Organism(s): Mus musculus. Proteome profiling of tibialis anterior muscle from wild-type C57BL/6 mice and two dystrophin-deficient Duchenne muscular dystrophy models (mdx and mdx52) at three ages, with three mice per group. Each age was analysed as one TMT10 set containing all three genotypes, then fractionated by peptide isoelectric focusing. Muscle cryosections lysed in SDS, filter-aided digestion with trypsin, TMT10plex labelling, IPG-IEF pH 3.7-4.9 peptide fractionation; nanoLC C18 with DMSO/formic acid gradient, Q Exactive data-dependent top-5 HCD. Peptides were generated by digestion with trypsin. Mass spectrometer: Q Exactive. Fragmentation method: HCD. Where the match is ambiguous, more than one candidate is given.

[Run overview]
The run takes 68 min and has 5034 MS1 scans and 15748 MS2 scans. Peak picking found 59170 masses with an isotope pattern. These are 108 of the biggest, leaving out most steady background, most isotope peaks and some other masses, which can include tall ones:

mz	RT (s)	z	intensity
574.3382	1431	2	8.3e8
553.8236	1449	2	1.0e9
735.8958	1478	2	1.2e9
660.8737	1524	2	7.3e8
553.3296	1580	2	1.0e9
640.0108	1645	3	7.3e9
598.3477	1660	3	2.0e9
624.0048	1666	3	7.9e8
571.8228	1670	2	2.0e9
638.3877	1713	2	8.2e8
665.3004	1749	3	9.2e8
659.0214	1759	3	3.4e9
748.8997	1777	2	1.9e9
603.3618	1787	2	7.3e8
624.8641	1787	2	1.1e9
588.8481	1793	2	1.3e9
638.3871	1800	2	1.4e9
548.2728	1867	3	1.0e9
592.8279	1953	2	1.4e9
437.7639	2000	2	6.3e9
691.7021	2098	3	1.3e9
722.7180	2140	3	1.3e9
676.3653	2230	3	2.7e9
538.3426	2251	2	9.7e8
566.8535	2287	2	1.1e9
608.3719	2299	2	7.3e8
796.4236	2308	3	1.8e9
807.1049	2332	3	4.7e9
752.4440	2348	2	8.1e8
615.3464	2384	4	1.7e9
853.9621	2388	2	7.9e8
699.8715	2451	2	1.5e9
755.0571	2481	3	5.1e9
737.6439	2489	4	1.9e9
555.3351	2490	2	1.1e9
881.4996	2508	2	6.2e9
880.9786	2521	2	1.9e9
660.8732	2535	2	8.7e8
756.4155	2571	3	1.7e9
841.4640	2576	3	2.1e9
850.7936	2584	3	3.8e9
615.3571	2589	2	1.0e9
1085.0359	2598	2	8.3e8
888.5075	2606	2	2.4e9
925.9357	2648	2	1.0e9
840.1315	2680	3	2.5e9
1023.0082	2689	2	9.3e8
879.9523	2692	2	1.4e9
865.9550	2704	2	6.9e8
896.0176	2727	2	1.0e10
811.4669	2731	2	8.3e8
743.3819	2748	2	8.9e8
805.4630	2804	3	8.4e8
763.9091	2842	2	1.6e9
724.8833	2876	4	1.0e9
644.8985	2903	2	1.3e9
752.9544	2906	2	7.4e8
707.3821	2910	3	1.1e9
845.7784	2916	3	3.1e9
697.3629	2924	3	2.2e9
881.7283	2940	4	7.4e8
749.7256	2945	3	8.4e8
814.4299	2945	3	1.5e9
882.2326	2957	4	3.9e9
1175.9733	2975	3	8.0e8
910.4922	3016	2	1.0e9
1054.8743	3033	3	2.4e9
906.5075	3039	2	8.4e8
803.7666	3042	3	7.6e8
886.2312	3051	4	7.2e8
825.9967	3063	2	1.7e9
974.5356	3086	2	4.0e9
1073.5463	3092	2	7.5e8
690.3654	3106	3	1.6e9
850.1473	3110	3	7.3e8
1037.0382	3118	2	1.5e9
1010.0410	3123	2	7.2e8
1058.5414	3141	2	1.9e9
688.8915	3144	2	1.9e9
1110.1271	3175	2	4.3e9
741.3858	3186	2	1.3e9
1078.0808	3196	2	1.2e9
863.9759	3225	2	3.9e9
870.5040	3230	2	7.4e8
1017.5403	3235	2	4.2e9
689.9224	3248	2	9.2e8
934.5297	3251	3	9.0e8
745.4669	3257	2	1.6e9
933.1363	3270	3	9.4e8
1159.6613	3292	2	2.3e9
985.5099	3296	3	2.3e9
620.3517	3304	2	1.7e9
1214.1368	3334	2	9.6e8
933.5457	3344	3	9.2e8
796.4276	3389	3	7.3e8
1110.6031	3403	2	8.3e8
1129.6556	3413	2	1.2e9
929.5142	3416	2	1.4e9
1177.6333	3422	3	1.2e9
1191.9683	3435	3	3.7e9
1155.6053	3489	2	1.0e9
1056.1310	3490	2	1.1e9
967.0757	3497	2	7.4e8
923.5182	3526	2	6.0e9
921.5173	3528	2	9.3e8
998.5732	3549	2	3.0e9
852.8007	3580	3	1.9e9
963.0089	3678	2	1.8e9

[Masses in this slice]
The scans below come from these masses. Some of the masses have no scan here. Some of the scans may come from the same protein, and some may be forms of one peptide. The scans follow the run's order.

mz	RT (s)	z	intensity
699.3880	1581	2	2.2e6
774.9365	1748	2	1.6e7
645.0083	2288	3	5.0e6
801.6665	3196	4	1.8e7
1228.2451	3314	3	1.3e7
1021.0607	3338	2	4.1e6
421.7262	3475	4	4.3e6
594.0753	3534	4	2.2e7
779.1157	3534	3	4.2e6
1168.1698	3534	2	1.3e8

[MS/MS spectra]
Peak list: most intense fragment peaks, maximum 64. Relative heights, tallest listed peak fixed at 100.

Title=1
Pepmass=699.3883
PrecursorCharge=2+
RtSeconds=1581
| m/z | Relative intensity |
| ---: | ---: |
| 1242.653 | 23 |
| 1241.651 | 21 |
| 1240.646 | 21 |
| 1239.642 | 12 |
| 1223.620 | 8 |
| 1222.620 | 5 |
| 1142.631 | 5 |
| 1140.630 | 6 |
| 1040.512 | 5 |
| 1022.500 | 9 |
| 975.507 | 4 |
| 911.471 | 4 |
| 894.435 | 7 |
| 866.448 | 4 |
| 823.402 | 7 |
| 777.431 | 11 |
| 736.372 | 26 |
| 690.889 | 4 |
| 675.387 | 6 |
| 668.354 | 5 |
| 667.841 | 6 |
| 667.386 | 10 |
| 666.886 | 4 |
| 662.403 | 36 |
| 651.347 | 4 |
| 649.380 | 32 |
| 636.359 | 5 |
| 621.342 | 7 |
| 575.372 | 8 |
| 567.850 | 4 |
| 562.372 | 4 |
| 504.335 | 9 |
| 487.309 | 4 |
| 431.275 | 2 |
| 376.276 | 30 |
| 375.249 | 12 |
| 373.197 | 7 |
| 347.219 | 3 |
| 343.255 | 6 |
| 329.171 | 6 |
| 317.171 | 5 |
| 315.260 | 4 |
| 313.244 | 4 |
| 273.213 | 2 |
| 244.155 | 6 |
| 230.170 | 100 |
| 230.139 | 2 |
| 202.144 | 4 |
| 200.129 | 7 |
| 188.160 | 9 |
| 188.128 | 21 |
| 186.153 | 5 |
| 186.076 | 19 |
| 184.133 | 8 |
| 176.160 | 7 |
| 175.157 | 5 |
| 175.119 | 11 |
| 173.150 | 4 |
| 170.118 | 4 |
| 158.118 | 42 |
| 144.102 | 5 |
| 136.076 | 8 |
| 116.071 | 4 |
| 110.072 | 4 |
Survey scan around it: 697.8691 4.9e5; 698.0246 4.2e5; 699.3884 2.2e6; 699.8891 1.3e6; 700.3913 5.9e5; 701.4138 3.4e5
Marked peaks: [(230.170, "tag ion"), (662.403, "y4"), (376.276, "y1"), (736.372, "b3"), (777.431, "y5"), (504.335, "y2"), (1022.500, "b6"), (575.372, "y3"), (136.076, "imm(Y)"), (621.342, "b2"), (894.435, "b5"), (823.402, "b4"), (866.448, "a5"), (487.309, "y2-NH3")]
Proposed peptides:
1) [TMT6plex]-YK[Succinyl]DSAQK[TMT6plex] | 0.90

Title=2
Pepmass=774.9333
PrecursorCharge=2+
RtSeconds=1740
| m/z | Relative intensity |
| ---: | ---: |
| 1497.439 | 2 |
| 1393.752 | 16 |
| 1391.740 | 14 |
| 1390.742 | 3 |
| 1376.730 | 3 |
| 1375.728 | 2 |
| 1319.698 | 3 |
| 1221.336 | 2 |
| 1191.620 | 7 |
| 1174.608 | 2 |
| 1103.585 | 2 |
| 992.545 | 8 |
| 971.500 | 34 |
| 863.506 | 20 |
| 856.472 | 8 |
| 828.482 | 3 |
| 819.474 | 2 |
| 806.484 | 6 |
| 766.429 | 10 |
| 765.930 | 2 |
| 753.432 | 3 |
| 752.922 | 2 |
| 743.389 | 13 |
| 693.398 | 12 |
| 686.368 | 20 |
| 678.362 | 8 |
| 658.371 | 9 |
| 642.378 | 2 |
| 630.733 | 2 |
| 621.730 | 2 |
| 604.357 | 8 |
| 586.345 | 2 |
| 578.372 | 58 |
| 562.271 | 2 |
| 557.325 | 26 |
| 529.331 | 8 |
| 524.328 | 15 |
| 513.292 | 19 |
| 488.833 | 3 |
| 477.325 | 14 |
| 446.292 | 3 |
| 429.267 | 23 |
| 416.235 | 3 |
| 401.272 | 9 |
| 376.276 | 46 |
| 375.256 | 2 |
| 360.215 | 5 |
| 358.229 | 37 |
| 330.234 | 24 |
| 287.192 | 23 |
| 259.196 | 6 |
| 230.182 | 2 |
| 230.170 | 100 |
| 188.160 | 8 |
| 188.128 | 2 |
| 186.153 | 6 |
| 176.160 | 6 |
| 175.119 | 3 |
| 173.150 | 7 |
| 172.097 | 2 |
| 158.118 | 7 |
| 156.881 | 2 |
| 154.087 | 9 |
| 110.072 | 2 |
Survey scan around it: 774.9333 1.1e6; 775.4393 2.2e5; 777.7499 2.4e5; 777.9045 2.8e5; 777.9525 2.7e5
Marked peaks: [(230.170, "tag ion"), (578.372, "y3"), (376.276, "y1"), (358.229, "b2"), (971.500, "b8"), (557.325, "b4"), (330.234, "a2"), (287.192, "b1"), (429.267, "b3"), (686.368, "b5"), (863.506, "y6"), (477.325, "y2"), (743.389, "b6"), (693.398, "y4"), (766.429, "parent-NH3(2+)"), (658.371, "a5"), (401.272, "a3"), (856.472, "b7"), (529.331, "a4"), (992.545, "y7"), (806.484, "y5"), (259.196, "a1"), (828.482, "a7"), (765.930, "parent-H2O(2+)"), (1103.585, "y8-NH3"), (1174.608, "y9-NH3")]
Proposed peptides:
1) [TMT6plex]-GAAQEGLDTTK[TMT6plex] | 0.99

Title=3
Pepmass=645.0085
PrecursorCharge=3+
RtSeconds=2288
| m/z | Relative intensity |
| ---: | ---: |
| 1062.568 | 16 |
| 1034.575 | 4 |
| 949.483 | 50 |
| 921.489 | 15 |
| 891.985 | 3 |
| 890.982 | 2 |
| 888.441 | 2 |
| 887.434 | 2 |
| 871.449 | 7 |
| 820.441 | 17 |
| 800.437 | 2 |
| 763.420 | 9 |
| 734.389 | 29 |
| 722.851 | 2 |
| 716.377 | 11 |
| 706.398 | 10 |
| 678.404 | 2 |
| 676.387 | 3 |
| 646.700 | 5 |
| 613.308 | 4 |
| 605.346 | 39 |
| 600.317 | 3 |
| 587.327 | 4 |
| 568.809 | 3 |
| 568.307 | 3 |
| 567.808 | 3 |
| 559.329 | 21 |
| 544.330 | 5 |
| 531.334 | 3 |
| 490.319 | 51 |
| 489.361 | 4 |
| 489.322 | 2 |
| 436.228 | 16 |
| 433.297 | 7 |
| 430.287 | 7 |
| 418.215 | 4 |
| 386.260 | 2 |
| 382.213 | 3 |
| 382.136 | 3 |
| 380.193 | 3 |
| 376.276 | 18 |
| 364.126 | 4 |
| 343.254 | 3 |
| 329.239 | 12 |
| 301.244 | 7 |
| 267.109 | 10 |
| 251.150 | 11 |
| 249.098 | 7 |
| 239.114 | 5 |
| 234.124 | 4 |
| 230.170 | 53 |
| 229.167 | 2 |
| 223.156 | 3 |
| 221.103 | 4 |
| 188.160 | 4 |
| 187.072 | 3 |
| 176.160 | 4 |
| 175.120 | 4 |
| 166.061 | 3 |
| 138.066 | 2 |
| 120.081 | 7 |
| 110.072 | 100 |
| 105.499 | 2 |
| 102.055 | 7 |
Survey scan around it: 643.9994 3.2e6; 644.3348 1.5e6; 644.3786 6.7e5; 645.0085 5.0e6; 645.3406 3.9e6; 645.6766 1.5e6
Marked peaks: [(110.072, "imm(H)"), (230.170, "tag ion"), (490.319, "y3"), (949.483, "b7"), (605.346, "y4"), (734.389, "y5"), (559.329, "b3"), (376.276, "y1"), (820.441, "b6"), (436.228, "y6(2+)"), (1062.568, "b8"), (921.489, "a7"), (329.239, "b1"), (251.150, "LH internal"), (716.377, "y5-H2O"), (267.109, "HE internal"), (706.398, "b4"), (763.420, "b5"), (871.449, "y6"), (430.287, "b2"), (433.297, "y2"), (301.244, "a1"), (120.081, "imm(F)"), (102.055, "imm(E)"), (249.098, "HE-H2O internal"), (239.114, "HE-CO internal"), (1034.575, "a8"), (364.126, "HED-H2O internal"), (187.072, "GE internal"), (223.156, "LH-CO internal"), (380.193, "ELH internal"), (600.317, "b9(2+)"), (531.334, "a3"), (382.136, "HED internal"), (678.404, "a4")]
Proposed peptides:
1) [TMT6plex]-VTEFGGELHEDGGK[TMT6plex] | 0.99

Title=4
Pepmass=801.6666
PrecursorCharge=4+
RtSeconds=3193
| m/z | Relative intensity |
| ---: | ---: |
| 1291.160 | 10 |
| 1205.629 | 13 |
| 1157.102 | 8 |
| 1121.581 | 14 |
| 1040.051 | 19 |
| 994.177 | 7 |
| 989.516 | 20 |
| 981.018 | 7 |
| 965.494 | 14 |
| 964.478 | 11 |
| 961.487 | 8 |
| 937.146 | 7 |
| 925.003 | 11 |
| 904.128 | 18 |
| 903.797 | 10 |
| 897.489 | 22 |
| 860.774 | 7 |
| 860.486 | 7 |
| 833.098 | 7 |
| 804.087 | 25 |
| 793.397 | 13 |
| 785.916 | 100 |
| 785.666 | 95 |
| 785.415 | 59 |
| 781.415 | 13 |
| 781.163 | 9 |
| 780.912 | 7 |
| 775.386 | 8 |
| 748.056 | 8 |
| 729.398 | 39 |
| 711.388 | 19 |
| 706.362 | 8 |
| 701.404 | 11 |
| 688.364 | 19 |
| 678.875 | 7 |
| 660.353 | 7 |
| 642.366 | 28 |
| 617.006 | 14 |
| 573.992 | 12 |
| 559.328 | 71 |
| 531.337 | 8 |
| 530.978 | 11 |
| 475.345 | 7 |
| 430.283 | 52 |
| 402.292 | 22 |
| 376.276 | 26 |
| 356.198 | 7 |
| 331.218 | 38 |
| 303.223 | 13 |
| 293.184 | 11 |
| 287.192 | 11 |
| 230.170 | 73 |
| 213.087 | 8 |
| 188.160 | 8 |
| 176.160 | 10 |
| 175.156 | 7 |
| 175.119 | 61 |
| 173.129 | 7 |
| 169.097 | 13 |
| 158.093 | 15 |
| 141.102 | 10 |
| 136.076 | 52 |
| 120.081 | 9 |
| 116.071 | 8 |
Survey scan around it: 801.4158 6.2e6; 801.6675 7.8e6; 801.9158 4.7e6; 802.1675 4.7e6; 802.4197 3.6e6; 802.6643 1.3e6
Marked peaks: [(785.916, "parent-CH4SO(4+) 2nd isotope"), (785.666, "parent-CH4SO(4+) isotope"), (230.170, "tag ion"), (559.328, "b3"), (175.119, "y1"), (785.415, "parent-CH4SO(4+)"), (430.283, "b2"), (136.076, "imm(Y)"), (729.398, "b5-CH4SO"), (331.218, "b1"), (642.366, "b4-CH4SO"), (804.087, "y18(3+)"), (402.292, "a2"), (897.489, "b7-CH4SO"), (688.364, "y6"), (1040.051, "y15(2+)"), (158.093, "y1-NH3"), (617.006, "y13(3+)"), (1121.581, "y16(2+)"), (793.397, "b5"), (1205.629, "y18(2+)"), (303.223, "a1"), (169.097, "PA internal"), (573.992, "y12(3+)"), (925.003, "y13(2+)"), (964.478, "y8"), (530.978, "y11(3+)"), (141.102, "PA-CO internal"), (120.081, "imm(F)"), (531.337, "a3"), (1157.102, "y17(2+)"), (961.487, "b7"), (775.386, "b5-H2O"), (706.362, "b4"), (748.056, "y16(3+)"), (833.098, "y19(3+)"), (981.018, "y14-NH3(2+)"), (860.486, "y12(2+)")]
Proposed peptides:
1) [TMT6plex]-TVEM[Oxidation]SPAYTEEELK[TMT6plex]RFEEELAAR as its M+1 isotope | 0.99

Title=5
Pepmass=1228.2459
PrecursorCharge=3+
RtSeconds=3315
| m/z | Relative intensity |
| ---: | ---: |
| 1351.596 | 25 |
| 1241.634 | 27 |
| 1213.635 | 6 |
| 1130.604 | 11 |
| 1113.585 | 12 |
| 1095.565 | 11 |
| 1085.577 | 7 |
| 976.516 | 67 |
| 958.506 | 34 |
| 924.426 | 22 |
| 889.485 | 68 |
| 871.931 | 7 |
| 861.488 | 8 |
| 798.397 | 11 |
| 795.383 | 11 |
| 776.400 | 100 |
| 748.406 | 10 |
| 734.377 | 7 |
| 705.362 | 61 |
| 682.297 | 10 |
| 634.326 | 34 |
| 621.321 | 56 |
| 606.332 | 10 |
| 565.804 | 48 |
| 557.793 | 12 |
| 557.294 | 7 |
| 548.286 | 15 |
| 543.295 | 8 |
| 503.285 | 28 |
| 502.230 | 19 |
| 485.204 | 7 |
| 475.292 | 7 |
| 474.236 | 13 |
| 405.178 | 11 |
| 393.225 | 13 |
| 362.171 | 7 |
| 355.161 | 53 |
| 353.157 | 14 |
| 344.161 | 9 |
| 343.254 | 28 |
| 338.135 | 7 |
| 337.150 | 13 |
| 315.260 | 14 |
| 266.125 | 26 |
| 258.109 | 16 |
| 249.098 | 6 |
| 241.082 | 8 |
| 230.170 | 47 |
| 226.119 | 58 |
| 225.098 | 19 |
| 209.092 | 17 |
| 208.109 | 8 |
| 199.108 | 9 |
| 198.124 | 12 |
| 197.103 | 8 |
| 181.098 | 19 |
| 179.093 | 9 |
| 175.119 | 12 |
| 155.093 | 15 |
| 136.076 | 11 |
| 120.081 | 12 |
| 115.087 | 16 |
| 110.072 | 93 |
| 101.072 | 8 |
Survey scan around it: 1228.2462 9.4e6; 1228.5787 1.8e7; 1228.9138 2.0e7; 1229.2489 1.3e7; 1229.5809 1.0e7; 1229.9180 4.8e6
Marked peaks: [(776.400, "b5"), (110.072, "imm(H)"), (889.485, "b6"), (976.516, "b7"), (705.362, "b4"), (226.119, "QP internal"), (621.321, "b9(2+)"), (355.161, "PQE internal"), (230.170, "tag ion"), (958.506, "b7-H2O"), (634.326, "b3"), (343.254, "b1"), (503.285, "b2"), (1241.634, "b9"), (266.125, "HQ internal"), (1351.596, "y11"), (924.426, "y7"), (181.098, "PT-H2O internal"), (502.230, "PQEF internal"), (225.098, "SH internal"), (258.109, "QE internal"), (548.286, "b8-H2O(2+)"), (353.157, "SHQ internal"), (315.260, "a1"), (337.150, "PQE-H2O internal"), (393.225, "y3"), (175.119, "y1"), (1113.585, "b8"), (120.081, "imm(F)"), (198.124, "QP-CO internal"), (795.383, "y6"), (1095.565, "b8-H2O"), (136.076, "imm(Y)"), (798.397, "b12(2+)"), (405.178, "QEF internal"), (606.332, "a3"), (682.297, "y5"), (748.406, "a5"), (199.108, "PT internal"), (344.161, "PTY-H2O internal"), (861.488, "a6"), (101.072, "imm(Q)"), (197.103, "SH-CO internal"), (557.294, "b8(2+)"), (871.931, "b13(2+)"), (1085.577, "a8"), (475.292, "a2"), (362.171, "PTY internal"), (1213.635, "a9")]
Proposed peptides:
1) [TMT6plex]-LC[Carbamidomethyl]MAALSHQPQEFPTYVEPTNDEIC[Carbamidomethyl]EAFR | 0.99

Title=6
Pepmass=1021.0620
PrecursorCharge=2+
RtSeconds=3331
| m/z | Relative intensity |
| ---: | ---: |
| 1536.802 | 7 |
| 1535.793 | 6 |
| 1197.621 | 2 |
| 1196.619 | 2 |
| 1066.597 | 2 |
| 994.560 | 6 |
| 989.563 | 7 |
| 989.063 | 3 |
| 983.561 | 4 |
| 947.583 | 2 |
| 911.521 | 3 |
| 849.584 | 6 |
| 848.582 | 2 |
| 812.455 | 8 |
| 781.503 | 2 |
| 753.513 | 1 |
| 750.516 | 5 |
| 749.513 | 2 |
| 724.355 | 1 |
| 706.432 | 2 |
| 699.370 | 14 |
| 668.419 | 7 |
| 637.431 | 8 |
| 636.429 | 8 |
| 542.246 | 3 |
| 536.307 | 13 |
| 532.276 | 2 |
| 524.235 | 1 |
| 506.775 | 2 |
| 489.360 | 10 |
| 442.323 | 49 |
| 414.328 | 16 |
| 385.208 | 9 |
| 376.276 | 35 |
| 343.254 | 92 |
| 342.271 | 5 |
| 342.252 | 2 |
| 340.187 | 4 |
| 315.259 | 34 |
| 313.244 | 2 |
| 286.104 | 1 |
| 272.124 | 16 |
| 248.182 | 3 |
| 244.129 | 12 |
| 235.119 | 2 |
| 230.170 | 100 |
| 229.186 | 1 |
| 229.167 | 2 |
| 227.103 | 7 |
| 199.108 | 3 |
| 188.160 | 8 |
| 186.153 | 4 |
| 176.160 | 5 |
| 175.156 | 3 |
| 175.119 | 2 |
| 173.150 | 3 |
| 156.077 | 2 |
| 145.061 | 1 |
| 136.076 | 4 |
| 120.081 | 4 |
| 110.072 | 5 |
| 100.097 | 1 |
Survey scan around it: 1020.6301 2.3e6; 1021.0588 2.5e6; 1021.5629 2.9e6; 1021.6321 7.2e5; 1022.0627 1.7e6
Marked peaks: [(230.170, "tag ion"), (343.254, "b1"), (442.323, "b2"), (376.276, "y1"), (315.259, "a1"), (414.328, "a2"), (699.370, "y3"), (536.307, "y2"), (812.455, "y4"), (227.103, "PE internal"), (1536.802, "y11-CH4SO isotope"), (989.563, "parent-CH4SO(2+) isotope"), (668.419, "b4"), (1535.793, "y11-CH4SO"), (994.560, "y6-CH4SO"), (983.561, "b7"), (136.076, "imm(Y)"), (340.187, "PEL internal"), (199.108, "PE-CO internal"), (989.063, "parent-CH4SO(2+)"), (542.246, "PELSD internal"), (911.521, "y5"), (1197.621, "y8-CH4SO isotope"), (781.503, "b5"), (1196.619, "y8-CH4SO"), (1066.597, "b8-CH4SO"), (753.513, "a5")]
Proposed peptides:
1) [TMT6plex]-LVPELSDM[Oxidation]VIYC[Carbamidomethyl]K[TMT6plex] | 0.99

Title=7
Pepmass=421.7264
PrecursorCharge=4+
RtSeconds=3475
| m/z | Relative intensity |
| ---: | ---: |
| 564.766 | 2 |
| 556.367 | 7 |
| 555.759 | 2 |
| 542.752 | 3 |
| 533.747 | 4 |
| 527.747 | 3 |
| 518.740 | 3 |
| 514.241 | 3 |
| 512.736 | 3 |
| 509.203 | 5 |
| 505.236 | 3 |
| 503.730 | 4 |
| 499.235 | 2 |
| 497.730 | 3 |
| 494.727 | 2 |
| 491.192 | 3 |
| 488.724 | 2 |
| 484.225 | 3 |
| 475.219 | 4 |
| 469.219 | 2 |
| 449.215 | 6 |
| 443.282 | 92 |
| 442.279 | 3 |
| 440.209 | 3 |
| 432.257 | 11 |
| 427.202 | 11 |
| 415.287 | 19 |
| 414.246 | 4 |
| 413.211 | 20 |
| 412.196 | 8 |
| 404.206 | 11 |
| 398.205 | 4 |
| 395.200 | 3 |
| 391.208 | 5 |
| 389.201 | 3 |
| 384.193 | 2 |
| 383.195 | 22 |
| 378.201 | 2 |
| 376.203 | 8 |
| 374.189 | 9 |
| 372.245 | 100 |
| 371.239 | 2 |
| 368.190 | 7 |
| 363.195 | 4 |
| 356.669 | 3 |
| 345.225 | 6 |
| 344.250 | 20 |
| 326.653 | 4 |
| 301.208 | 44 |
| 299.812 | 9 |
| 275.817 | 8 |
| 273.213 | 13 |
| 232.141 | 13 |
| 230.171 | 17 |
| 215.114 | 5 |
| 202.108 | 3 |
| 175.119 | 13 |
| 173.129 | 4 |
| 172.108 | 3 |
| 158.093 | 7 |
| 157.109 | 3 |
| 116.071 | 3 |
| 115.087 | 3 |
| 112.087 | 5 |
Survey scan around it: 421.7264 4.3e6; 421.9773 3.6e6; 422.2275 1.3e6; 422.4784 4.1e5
Marked peaks: [(372.245, "b2"), (443.282, "b3"), (301.208, "b1"), (344.250, "a2"), (413.211, "y7(2+)"), (415.287, "a3"), (230.171, "tag ion"), (175.119, "y1"), (232.141, "y2"), (273.213, "a1"), (432.257, "y4"), (404.206, "y7-H2O(2+)"), (556.367, "b4"), (158.093, "y1-NH3"), (345.225, "y3"), (112.087, "imm(R-NH3)"), (215.114, "y2-NH3"), (414.246, "y4-H2O"), (505.236, "y9-H2O(2+)"), (514.241, "y9(2+)"), (356.669, "y6(2+)"), (157.109, "y1-H2O"), (564.766, "y10(2+)"), (555.759, "y10-H2O(2+)")]
Proposed peptides:
1) [TMT6plex]-AAAITSDLLESLGR, carrying a calcium ion in place of two protons (+37.947 Da) at an undetermined site | 0.90

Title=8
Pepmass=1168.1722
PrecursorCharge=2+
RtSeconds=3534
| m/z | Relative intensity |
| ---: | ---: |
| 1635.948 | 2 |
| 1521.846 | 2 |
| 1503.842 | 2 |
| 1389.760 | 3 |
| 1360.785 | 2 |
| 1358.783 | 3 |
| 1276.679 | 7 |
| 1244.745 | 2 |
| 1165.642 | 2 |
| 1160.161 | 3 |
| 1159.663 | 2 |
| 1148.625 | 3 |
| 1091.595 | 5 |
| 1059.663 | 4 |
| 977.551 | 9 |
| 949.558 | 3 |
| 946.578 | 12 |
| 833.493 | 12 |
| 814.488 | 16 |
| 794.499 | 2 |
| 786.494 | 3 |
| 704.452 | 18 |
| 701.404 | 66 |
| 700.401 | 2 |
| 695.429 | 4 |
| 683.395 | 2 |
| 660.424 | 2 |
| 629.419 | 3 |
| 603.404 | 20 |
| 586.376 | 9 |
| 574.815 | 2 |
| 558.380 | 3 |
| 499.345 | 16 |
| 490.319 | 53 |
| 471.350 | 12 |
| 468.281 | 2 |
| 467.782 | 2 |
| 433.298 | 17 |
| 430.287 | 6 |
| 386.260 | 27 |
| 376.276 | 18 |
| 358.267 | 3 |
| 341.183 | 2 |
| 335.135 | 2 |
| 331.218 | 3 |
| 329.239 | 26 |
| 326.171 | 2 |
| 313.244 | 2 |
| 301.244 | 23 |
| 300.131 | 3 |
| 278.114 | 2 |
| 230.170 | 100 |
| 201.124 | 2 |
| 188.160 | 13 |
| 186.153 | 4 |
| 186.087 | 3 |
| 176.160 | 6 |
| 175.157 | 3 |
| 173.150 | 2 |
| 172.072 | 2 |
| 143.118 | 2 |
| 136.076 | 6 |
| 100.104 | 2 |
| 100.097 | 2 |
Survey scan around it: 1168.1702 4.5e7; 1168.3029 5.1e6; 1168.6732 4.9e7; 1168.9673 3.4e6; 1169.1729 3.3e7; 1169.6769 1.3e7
Marked peaks: [(230.170, "tag ion"), (701.404, "b5"), (490.319, "y3"), (386.260, "b2"), (329.239, "b1"), (301.244, "a1"), (603.404, "y4"), (704.452, "y5"), (376.276, "y1"), (433.298, "y2"), (499.345, "b3"), (814.488, "b6"), (471.350, "a3"), (946.578, "y7"), (833.493, "y6"), (977.551, "b7"), (586.376, "b4"), (1276.679, "b10"), (136.076, "imm(Y)"), (1091.595, "b8"), (1059.663, "y8"), (300.131, "NGQ internal"), (1160.161, "parent-NH3(2+) isotope"), (786.494, "a6"), (358.267, "a2"), (1389.760, "b11"), (1148.625, "b9"), (186.087, "GQ internal"), (558.380, "a4"), (949.558, "a7"), (1358.783, "y11"), (1244.745, "y10"), (683.395, "b5-H2O"), (201.124, "LS internal"), (1503.842, "y12-H2O"), (335.135, "YNG internal"), (278.114, "YN internal"), (1521.846, "y12"), (172.072, "NG internal"), (1159.663, "parent-NH3(2+)")]
Proposed peptides:
1) [TMT6plex]-VGLSDLYNGQILETIGGK[TMT6plex] | 0.99

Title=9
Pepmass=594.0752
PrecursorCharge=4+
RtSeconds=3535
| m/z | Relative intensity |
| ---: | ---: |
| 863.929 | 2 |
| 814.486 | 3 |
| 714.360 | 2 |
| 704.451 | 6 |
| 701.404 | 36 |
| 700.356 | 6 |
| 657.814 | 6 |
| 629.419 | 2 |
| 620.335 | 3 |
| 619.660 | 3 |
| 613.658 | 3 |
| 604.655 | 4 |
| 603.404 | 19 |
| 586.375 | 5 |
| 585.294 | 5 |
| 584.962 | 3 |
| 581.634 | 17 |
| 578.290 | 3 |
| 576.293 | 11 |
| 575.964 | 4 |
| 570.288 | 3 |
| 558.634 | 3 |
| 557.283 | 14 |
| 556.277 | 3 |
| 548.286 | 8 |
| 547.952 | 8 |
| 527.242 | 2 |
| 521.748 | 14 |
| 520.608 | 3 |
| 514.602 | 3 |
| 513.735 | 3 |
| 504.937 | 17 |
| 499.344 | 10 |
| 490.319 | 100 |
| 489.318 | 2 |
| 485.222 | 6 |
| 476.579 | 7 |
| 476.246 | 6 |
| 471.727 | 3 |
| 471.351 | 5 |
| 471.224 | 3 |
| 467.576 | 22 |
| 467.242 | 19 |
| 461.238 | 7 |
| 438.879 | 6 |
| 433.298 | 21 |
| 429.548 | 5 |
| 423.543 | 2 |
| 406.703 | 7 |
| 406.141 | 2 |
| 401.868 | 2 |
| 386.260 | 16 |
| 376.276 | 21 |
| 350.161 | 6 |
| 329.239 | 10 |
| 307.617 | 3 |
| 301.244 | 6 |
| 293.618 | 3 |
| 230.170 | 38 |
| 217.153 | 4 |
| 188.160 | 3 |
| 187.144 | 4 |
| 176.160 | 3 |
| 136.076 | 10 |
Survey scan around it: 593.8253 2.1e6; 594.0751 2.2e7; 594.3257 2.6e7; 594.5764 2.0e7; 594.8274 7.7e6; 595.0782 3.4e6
Compared with scan 8, this peptide measures about 37.94 Da heavier. The peaks in common include scan 8's b4, b5, b6, y1, y2, y3, y4 and y5.
Marked peaks: [(490.319, "y3"), (230.170, "tag ion"), (701.404, "b5"), (433.298, "y2"), (376.276, "y1"), (603.404, "y4"), (386.260, "b2"), (136.076, "imm(Y)"), (499.344, "b3"), (329.239, "b1"), (704.451, "y5"), (301.244, "a1"), (471.351, "a3"), (586.375, "b4"), (217.153, "y2(2+)"), (814.486, "b6")]
Proposed peptides:
1) [TMT6plex]-VGLSDLYNGQILETIGGK[TMT6plex] plus a calcium ion in place of two protons (+37.947 Da), site not determined | 0.90

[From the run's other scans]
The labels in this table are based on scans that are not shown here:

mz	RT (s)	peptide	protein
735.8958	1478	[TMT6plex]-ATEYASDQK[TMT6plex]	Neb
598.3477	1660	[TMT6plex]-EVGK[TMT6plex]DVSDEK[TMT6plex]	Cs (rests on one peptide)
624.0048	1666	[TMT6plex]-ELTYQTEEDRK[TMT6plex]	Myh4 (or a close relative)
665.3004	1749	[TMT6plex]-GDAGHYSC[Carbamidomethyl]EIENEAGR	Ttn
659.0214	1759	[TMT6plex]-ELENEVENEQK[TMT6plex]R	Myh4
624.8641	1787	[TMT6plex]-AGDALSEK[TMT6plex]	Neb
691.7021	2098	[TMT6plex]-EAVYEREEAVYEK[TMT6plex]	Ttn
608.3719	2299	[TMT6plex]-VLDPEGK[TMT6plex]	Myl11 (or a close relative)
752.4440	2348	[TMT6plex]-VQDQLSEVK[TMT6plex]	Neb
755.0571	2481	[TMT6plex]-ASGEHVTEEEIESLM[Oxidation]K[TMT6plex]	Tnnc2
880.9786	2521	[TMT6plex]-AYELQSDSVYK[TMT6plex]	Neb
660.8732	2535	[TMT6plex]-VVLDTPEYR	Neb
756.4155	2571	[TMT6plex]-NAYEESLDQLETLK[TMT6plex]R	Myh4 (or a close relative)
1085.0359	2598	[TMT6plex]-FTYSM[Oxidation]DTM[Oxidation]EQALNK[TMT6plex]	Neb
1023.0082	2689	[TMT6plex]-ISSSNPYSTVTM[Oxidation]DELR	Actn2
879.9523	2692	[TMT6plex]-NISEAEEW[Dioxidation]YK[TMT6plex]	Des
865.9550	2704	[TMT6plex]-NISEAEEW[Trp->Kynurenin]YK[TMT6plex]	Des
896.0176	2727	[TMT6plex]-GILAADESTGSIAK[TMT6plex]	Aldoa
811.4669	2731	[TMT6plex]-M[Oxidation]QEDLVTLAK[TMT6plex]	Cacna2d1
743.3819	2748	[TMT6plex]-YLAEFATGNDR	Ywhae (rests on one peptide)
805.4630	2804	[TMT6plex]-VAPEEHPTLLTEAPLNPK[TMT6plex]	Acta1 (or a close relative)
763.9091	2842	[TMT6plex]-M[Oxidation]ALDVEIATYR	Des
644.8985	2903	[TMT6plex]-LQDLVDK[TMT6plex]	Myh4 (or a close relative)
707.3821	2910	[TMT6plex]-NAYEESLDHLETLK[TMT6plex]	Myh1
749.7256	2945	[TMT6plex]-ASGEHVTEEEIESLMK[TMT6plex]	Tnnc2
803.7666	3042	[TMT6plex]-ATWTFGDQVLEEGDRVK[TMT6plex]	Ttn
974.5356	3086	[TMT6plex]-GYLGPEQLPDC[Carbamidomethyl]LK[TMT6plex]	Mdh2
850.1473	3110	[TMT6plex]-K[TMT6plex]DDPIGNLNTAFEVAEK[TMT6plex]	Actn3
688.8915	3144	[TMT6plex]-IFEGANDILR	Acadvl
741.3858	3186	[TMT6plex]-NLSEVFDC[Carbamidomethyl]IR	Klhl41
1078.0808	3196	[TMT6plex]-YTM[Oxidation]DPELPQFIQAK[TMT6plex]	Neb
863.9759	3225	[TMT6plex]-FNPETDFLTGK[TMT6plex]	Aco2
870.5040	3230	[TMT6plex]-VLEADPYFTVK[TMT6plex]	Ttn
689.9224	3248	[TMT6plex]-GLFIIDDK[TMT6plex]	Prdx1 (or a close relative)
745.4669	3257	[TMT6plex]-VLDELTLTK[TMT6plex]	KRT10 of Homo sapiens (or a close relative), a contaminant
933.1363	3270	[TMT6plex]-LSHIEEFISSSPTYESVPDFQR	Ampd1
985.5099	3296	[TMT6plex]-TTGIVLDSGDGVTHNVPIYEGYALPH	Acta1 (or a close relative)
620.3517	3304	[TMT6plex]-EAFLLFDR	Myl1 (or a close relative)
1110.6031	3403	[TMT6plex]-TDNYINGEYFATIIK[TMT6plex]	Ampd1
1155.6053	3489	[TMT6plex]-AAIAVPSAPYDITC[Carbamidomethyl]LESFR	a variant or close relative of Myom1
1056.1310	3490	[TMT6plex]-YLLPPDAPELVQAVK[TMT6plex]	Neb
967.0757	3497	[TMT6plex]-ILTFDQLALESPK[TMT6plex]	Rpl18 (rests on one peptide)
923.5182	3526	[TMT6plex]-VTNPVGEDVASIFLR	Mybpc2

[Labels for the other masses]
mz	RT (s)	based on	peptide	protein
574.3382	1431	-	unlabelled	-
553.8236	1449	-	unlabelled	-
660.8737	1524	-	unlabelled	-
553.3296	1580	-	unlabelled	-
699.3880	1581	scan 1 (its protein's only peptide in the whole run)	[TMT6plex]-YK[Succinyl]DSAQK[TMT6plex]	Atp1b1 (rests on one peptide)
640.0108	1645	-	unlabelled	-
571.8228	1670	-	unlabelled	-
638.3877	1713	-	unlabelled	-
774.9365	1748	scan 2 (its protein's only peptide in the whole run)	[TMT6plex]-GAAQEGLDTTK[TMT6plex]	Plin4 (rests on one peptide)
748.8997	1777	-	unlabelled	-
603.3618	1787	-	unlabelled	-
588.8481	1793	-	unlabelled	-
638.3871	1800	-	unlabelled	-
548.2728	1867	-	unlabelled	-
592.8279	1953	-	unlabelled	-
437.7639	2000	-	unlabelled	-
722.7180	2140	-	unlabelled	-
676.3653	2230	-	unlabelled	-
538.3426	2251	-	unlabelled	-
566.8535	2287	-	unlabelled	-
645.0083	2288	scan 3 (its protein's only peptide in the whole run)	[TMT6plex]-VTEFGGELHEDGGK[TMT6plex]	Cggbp1 (rests on one peptide)
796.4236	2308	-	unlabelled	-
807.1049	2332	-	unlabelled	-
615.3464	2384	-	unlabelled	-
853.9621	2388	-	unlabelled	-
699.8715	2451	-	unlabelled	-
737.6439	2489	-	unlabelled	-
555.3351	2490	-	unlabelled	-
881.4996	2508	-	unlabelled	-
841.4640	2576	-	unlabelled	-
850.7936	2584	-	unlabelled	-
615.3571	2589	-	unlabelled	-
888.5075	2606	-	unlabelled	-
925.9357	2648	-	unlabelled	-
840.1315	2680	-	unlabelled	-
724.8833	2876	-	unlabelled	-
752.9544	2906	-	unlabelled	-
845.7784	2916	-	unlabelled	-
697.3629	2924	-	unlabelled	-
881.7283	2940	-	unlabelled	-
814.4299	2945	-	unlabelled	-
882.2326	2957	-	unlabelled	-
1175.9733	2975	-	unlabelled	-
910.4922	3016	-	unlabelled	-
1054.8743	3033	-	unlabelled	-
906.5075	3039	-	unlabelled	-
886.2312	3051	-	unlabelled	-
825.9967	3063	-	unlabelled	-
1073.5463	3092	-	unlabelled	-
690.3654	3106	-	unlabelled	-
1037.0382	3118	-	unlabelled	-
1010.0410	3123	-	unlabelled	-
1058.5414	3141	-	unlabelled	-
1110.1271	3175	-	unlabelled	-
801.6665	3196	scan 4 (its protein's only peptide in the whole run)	[TMT6plex]-TVEM[Oxidation]SPAYTEEELK[TMT6plex]RFEEELAAR as its M+1 isotope	Nucb1 (rests on one peptide)
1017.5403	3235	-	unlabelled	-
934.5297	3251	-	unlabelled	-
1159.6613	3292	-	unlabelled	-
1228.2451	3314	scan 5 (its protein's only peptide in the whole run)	[TMT6plex]-LC[Carbamidomethyl]MAALSHQPQEFPTYVEPTNDEIC[Carbamidomethyl]EAFR	Gc (rests on one peptide)
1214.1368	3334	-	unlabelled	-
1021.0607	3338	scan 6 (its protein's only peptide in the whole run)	[TMT6plex]-LVPELSDM[Oxidation]VIYC[Carbamidomethyl]K[TMT6plex]	Plcd1 (rests on one peptide)
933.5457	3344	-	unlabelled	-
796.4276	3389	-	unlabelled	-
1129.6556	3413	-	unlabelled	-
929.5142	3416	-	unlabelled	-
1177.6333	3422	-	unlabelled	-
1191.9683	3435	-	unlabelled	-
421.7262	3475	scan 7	[TMT6plex]-AAAITSDLLESLGR with a calcium ion in place of two protons (+37.947 Da); the site is not settled	Postn
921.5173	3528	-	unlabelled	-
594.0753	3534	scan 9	[TMT6plex]-VGLSDLYNGQILETIGGK[TMT6plex] plus a calcium ion in place of two protons (+37.947 Da), site not determined	Postn
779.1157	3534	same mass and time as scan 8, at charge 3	[TMT6plex]-VGLSDLYNGQILETIGGK[TMT6plex]	Postn
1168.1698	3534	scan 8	[TMT6plex]-VGLSDLYNGQILETIGGK[TMT6plex]	Postn
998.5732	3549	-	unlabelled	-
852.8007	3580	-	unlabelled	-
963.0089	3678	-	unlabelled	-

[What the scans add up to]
- Scans 7, 8 and 9: 2 peptides of Periostin (Postn, Q62009). These scans cover residues 254-267 and 440-457 of its 838 residues.